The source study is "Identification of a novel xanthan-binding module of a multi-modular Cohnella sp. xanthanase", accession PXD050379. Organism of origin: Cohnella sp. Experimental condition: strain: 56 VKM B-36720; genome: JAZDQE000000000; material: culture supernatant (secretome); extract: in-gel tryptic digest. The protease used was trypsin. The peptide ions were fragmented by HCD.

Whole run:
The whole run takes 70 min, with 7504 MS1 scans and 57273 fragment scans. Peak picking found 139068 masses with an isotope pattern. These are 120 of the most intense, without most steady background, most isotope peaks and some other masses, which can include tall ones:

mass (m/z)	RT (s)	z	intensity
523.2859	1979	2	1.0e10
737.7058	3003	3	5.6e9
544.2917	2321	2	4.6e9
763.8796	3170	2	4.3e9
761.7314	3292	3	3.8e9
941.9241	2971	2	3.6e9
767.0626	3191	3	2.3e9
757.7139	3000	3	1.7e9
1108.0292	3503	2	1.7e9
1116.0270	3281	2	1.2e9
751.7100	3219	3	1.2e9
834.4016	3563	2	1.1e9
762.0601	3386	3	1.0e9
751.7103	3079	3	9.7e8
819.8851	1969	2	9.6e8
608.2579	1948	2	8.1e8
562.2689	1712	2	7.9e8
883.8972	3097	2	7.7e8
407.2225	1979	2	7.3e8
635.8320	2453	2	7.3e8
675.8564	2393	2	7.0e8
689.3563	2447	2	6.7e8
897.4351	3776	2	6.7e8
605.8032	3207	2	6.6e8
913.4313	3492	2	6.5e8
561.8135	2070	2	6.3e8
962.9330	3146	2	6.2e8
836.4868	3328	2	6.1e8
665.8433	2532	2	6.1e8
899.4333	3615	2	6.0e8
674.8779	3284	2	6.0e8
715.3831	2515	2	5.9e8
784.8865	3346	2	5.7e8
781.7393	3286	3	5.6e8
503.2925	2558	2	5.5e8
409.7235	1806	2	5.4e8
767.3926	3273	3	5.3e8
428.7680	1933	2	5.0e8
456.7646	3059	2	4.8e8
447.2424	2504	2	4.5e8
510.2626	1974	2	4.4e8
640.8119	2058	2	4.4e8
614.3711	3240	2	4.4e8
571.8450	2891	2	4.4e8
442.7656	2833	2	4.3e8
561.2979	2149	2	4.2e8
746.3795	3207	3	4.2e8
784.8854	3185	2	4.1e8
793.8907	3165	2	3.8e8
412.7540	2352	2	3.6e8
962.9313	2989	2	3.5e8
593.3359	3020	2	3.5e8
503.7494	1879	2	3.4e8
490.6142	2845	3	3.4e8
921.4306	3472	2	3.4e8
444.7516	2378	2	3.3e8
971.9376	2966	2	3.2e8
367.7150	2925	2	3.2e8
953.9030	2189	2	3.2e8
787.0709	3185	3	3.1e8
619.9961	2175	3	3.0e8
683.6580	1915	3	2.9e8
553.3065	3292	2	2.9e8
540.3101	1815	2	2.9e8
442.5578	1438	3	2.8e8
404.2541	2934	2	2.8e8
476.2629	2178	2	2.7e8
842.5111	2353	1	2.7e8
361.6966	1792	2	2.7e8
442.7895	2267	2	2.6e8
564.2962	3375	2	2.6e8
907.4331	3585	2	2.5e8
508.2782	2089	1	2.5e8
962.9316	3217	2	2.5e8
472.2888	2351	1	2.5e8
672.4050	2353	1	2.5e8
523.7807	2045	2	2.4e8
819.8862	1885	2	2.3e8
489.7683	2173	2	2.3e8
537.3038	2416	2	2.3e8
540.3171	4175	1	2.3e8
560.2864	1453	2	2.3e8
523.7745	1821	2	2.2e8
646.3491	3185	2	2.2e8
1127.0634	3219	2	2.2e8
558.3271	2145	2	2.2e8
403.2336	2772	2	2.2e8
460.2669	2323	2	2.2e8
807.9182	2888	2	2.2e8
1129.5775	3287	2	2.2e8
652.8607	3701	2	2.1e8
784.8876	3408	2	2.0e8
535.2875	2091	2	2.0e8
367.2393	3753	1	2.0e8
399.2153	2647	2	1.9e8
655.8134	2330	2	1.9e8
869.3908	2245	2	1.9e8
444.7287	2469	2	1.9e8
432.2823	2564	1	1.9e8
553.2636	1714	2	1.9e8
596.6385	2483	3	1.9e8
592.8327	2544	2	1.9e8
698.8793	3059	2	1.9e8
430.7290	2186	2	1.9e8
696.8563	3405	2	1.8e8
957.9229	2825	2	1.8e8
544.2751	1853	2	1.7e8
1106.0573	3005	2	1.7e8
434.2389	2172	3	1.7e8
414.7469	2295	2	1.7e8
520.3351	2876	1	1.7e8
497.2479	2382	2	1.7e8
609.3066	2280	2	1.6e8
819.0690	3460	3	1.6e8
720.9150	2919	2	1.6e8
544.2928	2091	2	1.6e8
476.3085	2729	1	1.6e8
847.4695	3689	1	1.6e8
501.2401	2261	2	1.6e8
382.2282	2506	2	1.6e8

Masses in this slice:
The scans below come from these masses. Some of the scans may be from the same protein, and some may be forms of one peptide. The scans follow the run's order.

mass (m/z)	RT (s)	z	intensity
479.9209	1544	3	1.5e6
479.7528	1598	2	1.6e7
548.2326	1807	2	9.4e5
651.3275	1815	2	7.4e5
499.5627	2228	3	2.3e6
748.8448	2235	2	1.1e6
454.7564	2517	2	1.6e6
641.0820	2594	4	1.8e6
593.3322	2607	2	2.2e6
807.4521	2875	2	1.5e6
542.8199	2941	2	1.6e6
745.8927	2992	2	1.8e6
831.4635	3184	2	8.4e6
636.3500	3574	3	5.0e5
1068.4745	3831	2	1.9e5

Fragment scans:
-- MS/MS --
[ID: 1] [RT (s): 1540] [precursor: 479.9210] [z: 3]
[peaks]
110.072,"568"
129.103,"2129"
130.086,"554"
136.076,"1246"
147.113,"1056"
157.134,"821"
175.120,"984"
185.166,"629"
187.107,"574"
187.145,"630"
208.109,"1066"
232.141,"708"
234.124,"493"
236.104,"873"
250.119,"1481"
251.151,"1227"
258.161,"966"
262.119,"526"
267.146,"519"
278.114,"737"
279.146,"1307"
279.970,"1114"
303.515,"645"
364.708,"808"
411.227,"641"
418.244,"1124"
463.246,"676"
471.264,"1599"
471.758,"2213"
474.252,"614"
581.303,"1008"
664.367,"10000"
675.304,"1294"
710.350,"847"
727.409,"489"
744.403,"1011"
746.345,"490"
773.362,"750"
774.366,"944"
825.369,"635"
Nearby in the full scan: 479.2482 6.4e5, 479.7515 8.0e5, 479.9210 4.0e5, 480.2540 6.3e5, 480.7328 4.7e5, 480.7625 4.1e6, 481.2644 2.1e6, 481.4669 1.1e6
Proposed sequence: RLTNKDEYSVGR, probability 99%
Protein: Phosphopentomutase (deoB, A0ABT6TGH2, Cohnella hashimotonis)
Labelled peaks:
175.120	y(1)
232.141	y(2)
418.244	y(4)
581.303	y(5)
710.350	y(6)
825.369	y(7)
364.708	b(6)^2+
474.252	parent-NH3^3+
136.076	Imm-Y

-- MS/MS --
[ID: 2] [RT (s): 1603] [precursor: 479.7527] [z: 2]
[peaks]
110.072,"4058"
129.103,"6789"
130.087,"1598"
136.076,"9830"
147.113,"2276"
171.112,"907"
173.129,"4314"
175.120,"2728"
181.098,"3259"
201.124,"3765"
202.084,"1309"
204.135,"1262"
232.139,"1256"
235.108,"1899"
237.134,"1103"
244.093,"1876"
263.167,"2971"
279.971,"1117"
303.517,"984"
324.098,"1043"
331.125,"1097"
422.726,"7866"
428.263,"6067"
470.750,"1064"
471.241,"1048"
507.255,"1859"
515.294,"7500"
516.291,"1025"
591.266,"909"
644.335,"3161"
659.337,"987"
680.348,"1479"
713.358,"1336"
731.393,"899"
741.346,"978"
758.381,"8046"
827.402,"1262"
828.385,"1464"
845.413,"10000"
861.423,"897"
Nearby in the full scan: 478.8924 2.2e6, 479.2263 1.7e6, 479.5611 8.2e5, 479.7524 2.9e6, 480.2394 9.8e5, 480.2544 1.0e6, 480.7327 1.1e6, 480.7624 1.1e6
Proposed sequence: ISNESPVGR, probability 99%
Protein: Transcription elongation factor GreA (greA, A0ABT6TT08, Cohnella hashimotonis)
Labelled peaks:
175.120	y(1)
232.139	y(2)
428.263	y(4)
515.294	y(5)
644.335	y(6)
758.381	y(7)
845.413	y(8)
201.124	b(2)
741.346	y(7)-NH3
827.402	y(8)-H2O
828.385	y(8)-NH3
173.129	a(2)
470.750	parent-H2O^2+
471.241	parent-NH3^2+
202.084	internal-SN
244.093	internal-NE
331.125	internal-SNE

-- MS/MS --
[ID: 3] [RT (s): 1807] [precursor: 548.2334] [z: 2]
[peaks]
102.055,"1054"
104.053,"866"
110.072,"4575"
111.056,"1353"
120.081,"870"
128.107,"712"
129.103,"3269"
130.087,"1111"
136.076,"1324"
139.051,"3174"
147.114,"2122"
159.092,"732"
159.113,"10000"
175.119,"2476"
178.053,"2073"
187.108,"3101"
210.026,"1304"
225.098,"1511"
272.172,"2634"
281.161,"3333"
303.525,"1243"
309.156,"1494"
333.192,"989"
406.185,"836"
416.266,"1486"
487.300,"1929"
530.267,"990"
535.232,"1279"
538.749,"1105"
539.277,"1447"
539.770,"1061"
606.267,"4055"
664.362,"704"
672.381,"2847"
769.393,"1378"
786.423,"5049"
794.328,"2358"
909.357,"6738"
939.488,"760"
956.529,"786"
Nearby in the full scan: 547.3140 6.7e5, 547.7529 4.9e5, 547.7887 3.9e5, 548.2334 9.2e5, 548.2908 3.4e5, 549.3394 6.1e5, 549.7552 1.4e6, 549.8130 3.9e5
Proposed sequence: SVDGMAEAC(+57.02)R, probability 99%
Protein: Phosphoribosylformylglycinamidine synthase subunit PurL (purL, A0ABT6TN92, Cohnella hashimotonis)
Labelled peaks:
175.119	y(1)
406.185	y(3)
535.232	y(4)
606.267	y(5)
794.328	y(7)
909.357	y(8)
187.108	b(2)
159.113	a(2)
102.055	Imm-E
104.053	Imm-M

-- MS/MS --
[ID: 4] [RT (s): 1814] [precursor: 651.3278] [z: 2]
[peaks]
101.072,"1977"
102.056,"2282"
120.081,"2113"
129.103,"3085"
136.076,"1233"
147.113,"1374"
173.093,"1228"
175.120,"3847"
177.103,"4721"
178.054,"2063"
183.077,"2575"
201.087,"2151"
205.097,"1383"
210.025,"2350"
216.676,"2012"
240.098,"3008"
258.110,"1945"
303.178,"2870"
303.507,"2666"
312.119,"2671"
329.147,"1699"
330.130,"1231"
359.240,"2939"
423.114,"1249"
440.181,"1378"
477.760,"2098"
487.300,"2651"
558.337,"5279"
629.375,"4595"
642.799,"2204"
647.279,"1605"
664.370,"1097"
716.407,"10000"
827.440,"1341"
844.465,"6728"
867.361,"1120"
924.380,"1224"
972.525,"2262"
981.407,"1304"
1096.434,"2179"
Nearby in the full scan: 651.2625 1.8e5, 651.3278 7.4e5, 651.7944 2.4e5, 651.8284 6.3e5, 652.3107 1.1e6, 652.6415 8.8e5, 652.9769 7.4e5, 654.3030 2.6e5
Proposed sequence: EAEQQSAAQALR, probability 99%
Protein: Ribonuclease 3 (rnc, A0ABT6TIZ4, Cohnella hashimotonis)
Labelled peaks:
175.120	y(1)
359.240	y(3)
487.300	y(4)
558.337	y(5)
629.375	y(6)
716.407	y(7)
844.465	y(8)
972.525	y(9)
201.087	b(2)
330.130	b(3)
827.440	y(8)-NH3
477.760	y(9)-H2O^2+
183.077	b(2)-H2O
312.119	b(3)-H2O
440.181	b(4)-H2O
102.056	a(1)
173.093	a(2)
240.098	internal-EQ-H2O
258.110	internal-EQ
329.147	internal-AEQ
101.072	Imm-Q

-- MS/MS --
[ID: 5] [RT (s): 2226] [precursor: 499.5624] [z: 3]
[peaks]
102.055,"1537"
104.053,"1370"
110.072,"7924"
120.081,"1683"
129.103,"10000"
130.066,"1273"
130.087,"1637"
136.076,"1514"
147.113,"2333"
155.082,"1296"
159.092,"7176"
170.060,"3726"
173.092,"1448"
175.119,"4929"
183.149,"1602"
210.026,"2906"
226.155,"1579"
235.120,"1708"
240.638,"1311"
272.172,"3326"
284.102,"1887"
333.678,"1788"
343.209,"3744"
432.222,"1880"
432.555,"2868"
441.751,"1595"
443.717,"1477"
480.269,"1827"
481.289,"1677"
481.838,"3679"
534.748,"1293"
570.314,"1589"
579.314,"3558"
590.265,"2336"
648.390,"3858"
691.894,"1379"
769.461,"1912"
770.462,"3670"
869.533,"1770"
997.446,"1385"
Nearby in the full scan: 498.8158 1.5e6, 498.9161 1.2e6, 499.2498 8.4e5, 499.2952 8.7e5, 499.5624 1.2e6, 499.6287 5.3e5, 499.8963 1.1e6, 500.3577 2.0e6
Proposed sequence: WNQASEDWHAPR, probability 99%
Protein: Uncharacterized protein YndB with AHSA1/START domain (DFP98_117149, A0A3D9JNN9, Cohnella phaseoli)
Labelled peaks:
175.119	y(1)
272.172	y(2)
343.209	y(3)
480.269	y(4)
240.638	y(4)^2+
333.678	y(5)^2+
997.446	y(8)
534.748	y(9)^2+
590.265	y(10)-NH3^2+
284.102	b(2)-NH3
102.055	Imm-E
110.072	Imm-H
159.092	Imm-W

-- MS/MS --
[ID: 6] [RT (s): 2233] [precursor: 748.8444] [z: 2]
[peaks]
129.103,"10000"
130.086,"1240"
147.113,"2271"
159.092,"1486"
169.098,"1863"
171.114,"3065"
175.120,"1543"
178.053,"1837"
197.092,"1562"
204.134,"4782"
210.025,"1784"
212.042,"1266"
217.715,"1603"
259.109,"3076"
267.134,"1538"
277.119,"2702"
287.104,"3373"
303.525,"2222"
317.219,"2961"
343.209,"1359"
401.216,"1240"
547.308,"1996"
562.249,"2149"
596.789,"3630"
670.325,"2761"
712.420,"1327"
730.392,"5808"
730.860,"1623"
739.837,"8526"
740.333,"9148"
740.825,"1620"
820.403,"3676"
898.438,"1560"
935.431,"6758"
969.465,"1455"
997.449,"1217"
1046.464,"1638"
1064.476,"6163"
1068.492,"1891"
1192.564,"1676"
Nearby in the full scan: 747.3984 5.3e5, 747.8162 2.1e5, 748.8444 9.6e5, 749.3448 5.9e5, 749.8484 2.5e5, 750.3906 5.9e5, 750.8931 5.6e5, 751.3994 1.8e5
Same neutral mass as scan 5, at another charge and at about the same time. The peaks in common include scan 5's y(1), y(3) and y(8).
Proposed sequence: WNQASEDWHAPR, probability 90%
Protein: Uncharacterized protein YndB with AHSA1/START domain (DFP98_117149, A0A3D9JNN9, Cohnella phaseoli)
Labelled peaks:
175.120	y(1)
343.209	y(3)
997.449	y(8)
1068.492	y(9)
739.837	parent-H2O^2+
740.333	parent-NH3^2+
159.092	Imm-W

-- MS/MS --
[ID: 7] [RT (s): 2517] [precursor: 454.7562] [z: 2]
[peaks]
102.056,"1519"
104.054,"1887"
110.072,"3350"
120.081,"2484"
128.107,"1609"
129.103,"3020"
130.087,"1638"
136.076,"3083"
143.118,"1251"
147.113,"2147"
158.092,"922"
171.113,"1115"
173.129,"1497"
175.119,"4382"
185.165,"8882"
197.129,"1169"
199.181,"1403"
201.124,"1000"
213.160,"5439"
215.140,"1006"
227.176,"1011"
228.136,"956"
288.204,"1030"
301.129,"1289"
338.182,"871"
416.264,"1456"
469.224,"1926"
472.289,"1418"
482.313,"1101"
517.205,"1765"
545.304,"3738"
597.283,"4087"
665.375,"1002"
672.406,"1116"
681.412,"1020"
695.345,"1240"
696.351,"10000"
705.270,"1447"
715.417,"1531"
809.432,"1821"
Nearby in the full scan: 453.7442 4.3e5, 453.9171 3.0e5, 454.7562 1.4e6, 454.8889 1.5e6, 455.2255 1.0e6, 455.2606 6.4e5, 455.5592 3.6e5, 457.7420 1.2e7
Proposed sequence: VLVQMYR, probability 98%
Protein: Conserved virulence factor C family protein (KB449_04070, A0ABT6TBS9, Cohnella hashimotonis)
Labelled peaks:
175.119	y(1)
338.182	y(2)
469.224	y(3)
597.283	y(4)
696.351	y(5)
809.432	y(6)
213.160	b(2)
158.092	y(1)-NH3
185.165	a(2)
228.136	internal-VQ
104.054	Imm-M
136.076	Imm-Y

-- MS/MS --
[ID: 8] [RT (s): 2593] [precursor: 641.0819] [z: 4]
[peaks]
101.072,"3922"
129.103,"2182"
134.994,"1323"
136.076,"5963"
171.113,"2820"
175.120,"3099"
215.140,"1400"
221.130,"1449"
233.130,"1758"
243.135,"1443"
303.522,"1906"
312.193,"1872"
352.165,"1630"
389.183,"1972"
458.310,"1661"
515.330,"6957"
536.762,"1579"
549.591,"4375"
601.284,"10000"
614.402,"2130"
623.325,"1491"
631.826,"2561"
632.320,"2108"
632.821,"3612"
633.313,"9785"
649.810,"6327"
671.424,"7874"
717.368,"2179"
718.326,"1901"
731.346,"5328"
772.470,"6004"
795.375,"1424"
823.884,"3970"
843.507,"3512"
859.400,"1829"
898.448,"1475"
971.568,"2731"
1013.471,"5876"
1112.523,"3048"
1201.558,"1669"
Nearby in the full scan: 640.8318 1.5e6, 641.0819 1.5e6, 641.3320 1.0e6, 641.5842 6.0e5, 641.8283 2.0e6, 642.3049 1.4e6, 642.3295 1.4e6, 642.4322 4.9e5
Proposed sequence: IESHNHPSAVEPYQGAATGVGGIIR at M+1, probability 99%
Protein: Phosphoribosylformylglycinamidine synthase subunit PurL (purL, A0ABT6TN92, Cohnella hashimotonis)
Labelled peaks:
175.120	y(1)
458.310	y(4)
515.330	y(5)
614.402	y(6)
671.424	y(7)
772.470	y(8)
843.507	y(9)
971.568	y(11)
243.135	b(2)
718.326	b(6)
536.762	b(10)^2+
1201.558	b(11)
601.284	b(11)^2+
649.810	b(12)^2+
731.346	b(13)^2+
795.375	b(14)^2+
823.884	b(15)^2+
549.591	b(15)^3+
859.400	b(16)^2+
623.325	y(13)-NH3^2+
215.140	a(2)
171.113	internal-AV
389.183	internal-PYQ
101.072	Imm-Q
136.076	Imm-Y

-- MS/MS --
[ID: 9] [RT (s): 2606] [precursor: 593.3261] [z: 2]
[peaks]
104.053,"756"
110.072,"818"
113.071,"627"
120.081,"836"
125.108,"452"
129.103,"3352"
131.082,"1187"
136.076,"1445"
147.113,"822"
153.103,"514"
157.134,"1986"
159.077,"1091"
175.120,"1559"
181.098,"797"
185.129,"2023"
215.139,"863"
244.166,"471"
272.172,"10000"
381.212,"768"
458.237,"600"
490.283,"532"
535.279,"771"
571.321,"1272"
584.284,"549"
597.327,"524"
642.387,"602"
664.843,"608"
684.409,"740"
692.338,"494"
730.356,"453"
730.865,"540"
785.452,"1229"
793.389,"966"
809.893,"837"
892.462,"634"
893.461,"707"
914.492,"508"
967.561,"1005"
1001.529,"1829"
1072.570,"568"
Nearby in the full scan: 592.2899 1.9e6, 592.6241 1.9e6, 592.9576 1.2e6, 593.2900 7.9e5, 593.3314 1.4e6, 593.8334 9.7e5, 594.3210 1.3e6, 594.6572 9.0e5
Proposed sequence: IASETLLADPR, probability 90%
Protein: DUF2634 domain-containing protein (KB449_26415, A0ABT6TNT5, Cohnella hashimotonis)
Labelled peaks:
175.120	y(1)
272.172	y(2)
458.237	y(4)
571.321	y(5)
684.409	y(6)
785.452	y(7)
1001.529	y(9)
1072.570	y(10)
185.129	b(2)
914.492	b(9)
597.327	b(6)-H2O
157.134	a(2)
244.166	a(3)
131.082	internal-AS-CO
159.077	internal-AS
215.139	internal-TL

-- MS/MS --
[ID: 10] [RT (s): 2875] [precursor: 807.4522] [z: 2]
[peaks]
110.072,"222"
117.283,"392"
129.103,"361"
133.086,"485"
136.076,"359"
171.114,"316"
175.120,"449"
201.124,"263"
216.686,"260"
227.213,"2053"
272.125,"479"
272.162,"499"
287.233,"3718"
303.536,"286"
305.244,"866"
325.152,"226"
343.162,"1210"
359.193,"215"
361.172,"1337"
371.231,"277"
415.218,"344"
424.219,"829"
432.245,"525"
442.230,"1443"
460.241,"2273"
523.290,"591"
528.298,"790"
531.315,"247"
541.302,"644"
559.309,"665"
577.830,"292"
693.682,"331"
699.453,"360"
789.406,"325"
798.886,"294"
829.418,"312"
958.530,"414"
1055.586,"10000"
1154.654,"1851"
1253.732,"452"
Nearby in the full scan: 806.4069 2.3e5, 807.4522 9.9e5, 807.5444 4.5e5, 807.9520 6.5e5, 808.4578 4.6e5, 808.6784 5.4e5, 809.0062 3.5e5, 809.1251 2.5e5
Proposed sequence: TSTAVVPGSDAAVVAIR, probability 90%
Protein: Phosphoribosylformylglycinamidine synthase subunit PurL (purL, A0ABT6TN92, Cohnella hashimotonis)
Labelled peaks:
175.120	y(1)
699.453	y(7)
958.530	y(10)
1055.586	y(11)
528.298	y(11)^2+
1154.654	y(12)
577.830	y(12)^2+
1253.732	y(13)
361.172	b(4)
460.241	b(5)
559.309	b(6)
272.125	b(3)-H2O
343.162	b(4)-H2O
442.230	b(5)-H2O
541.302	b(6)-H2O
432.245	a(5)
531.315	a(6)
171.114	internal-AV
272.162	internal-TAV
359.193	internal-STAV
371.231	internal-TAVV

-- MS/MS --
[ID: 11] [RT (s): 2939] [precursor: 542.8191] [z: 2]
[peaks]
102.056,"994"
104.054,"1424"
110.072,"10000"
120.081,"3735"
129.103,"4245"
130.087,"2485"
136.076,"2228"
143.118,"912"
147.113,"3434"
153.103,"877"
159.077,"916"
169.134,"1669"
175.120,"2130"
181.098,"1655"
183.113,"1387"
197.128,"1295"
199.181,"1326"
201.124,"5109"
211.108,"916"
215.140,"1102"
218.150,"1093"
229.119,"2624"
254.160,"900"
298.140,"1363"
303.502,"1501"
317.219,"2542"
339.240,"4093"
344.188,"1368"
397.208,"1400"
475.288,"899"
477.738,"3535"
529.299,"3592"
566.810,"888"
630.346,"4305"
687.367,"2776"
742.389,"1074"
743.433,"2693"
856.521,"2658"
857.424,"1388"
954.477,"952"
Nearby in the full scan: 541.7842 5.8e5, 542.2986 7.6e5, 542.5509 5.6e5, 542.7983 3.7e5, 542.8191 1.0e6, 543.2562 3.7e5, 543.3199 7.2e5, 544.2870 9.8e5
Proposed sequence: EVLLTPDGLK, probability 99%
Protein: Transcription elongation factor GreA (greA, A0ABT6TT08, Cohnella hashimotonis)
Labelled peaks:
147.113	y(1)
317.219	y(3)
529.299	y(5)
630.346	y(6)
743.433	y(7)
856.521	y(8)
229.119	b(2)
129.103	y(1)-H2O
130.087	y(1)-NH3
211.108	b(2)-H2O
102.056	a(1)
201.124	a(2)

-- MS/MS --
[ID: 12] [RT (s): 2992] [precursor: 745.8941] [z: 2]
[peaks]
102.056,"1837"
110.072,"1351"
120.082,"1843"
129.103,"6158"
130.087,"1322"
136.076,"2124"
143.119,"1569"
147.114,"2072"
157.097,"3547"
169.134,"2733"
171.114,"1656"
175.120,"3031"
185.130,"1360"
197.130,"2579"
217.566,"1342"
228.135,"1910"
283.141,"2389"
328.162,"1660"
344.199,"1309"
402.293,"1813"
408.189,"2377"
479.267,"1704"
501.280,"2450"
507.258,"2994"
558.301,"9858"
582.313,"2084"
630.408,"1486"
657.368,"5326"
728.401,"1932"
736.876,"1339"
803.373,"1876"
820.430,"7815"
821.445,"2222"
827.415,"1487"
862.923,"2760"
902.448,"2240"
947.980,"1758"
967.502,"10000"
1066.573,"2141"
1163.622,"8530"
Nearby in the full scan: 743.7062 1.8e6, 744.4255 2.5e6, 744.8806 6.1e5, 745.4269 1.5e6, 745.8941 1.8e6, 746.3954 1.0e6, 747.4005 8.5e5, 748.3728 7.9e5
Proposed sequence: GVGNPVFYVGPATGR, probability 99%
Protein: Phosphoribosylformylglycinamidine synthase subunit PurL (purL, A0ABT6TN92, Cohnella hashimotonis)
Labelled peaks:
175.120	y(1)
501.280	y(5)
558.301	y(6)
657.368	y(7)
820.430	y(8)
967.502	y(9)
1066.573	y(10)
1163.622	y(11)
582.313	y(11)^2+
157.097	b(2)
328.162	b(4)
408.189	b(5)-NH3
507.258	b(6)-NH3
129.103	a(2)
169.134	internal-PV-CO
197.130	internal-PV
344.199	internal-PVF
120.082	Imm-F
136.076	Imm-Y

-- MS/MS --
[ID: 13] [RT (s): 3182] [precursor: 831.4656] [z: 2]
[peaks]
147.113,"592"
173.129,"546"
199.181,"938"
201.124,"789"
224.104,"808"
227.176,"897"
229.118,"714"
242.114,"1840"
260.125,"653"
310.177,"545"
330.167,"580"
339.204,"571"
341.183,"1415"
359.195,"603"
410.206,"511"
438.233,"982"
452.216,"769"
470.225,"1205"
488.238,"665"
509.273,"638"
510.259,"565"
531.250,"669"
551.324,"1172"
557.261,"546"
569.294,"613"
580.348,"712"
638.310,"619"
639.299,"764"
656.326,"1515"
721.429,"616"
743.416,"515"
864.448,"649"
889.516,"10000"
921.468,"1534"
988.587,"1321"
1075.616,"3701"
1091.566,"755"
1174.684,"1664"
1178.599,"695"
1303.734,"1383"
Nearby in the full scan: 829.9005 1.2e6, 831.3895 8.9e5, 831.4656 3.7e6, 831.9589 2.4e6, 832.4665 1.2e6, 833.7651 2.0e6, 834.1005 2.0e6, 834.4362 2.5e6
Proposed sequence: GTTVEVSVPAGIIQYK, probability 99%
Protein: Transcription elongation factor GreA (greA, A0ABT6TT08, Cohnella hashimotonis)
Labelled peaks:
147.113	y(1)
310.177	y(2)
438.233	y(3)
551.324	y(4)
721.429	y(6)
889.516	y(8)
988.587	y(9)
1075.616	y(10)
1174.684	y(11)
1303.734	y(12)
260.125	b(3)
359.195	b(4)
488.238	b(5)
743.416	y(14)-H2O^2+
242.114	b(3)-H2O
341.183	b(4)-H2O
470.225	b(5)-H2O
569.294	b(6)-H2O
656.326	b(7)-H2O
173.129	internal-TV-CO
199.181	internal-II-CO
201.124	internal-TV
227.176	internal-II
229.118	internal-VE
330.167	internal-TVE
339.204	internal-PAGI
580.348	internal-PAGIIQ

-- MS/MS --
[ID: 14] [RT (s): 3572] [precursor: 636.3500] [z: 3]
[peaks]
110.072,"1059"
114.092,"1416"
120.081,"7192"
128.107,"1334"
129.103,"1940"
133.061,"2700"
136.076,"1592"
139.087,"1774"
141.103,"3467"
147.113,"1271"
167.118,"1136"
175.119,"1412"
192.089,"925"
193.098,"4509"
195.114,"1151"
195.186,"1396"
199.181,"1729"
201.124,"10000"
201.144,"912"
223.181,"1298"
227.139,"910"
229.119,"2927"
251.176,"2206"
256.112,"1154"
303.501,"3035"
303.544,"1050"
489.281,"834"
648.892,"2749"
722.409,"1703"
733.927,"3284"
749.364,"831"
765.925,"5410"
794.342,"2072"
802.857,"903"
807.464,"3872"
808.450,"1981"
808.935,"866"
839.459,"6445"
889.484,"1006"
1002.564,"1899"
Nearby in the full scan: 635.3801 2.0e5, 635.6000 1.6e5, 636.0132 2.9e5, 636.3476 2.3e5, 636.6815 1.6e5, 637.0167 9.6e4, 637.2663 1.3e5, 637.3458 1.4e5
Proposed sequence: DIFSM(+15.99)GSRPIALLNSLR at M+1, probability 90%
Protein: Phosphoribosylformylglycinamidine synthase subunit PurL (purL, A0ABT6TN92, Cohnella hashimotonis)
Labelled peaks:
175.119	y(1)
489.281	y(4)
648.892	y(12)^2+
722.409	y(13)^2+
765.925	y(14)^2+
839.459	y(15)^2+
229.119	b(2)
733.927	y(14)-CH4SO^2+
807.464	y(15)-CH4SO^2+
201.124	a(2)
120.081	Imm-F

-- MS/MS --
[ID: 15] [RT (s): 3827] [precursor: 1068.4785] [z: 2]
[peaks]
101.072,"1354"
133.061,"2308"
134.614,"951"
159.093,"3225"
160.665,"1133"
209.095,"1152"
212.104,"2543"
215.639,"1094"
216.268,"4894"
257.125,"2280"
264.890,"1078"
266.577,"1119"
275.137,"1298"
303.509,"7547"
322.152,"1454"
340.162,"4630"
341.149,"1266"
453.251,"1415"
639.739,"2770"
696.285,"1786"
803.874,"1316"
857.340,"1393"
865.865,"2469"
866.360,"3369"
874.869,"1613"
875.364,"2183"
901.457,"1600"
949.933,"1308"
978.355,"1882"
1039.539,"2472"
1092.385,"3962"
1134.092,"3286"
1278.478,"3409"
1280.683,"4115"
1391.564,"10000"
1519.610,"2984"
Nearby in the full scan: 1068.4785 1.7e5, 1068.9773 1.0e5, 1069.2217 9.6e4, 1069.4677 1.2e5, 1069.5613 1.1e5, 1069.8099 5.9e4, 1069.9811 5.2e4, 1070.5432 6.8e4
Proposed sequence: no confident match

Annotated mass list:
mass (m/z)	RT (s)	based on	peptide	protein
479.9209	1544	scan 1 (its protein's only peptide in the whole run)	RLTNKDEYSVGR	deoB (rests on one peptide)
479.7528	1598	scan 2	ISNESPVGR	greA
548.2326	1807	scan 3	SVDGMAEAC(+57.02)R	purL
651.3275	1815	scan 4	EAEQQSAAQALR	rnc
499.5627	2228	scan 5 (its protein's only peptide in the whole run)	WNQASEDWHAPR	Uncharacterized protein YndB with AHSA1/START domain (A0A3D9JNN9) (rests on one peptide)
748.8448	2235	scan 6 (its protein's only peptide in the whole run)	WNQASEDWHAPR	Uncharacterized protein YndB with AHSA1/START domain (A0A3D9JNN9) (rests on one peptide)
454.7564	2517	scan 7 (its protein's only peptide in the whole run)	VLVQMYR	Conserved virulence factor C family protein (A0ABT6TBS9) (rests on one peptide)
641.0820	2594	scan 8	IESHNHPSAVEPYQGAATGVGGIIR at M+1	purL
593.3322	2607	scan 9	IASETLLADPR	DUF2634 domain-containing protein (A0ABT6TNT5)
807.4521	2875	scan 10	TSTAVVPGSDAAVVAIR	purL
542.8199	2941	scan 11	EVLLTPDGLK	greA
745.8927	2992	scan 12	GVGNPVFYVGPATGR	purL
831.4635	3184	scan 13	GTTVEVSVPAGIIQYK	greA
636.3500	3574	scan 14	DIFSM(+15.99)GSRPIALLNSLR at M+1	purL
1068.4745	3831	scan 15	no label	-

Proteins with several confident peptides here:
- Scans 2, 11 and 13: 3 peptides of Transcription elongation factor GreA (greA, A0ABT6TT08, Cohnella hashimotonis). These scans cover residues 5-14, 121-129 and 137-152 of its 158 residues.
- Scans 3, 8, 10, 12 and 14: 5 peptides of Phosphoribosylformylglycinamidine synthase subunit PurL (purL, A0ABT6TN92, Cohnella hashimotonis). These scans cover residues 100-141, 209-223, 440-456 and 523-532 of its 747 residues.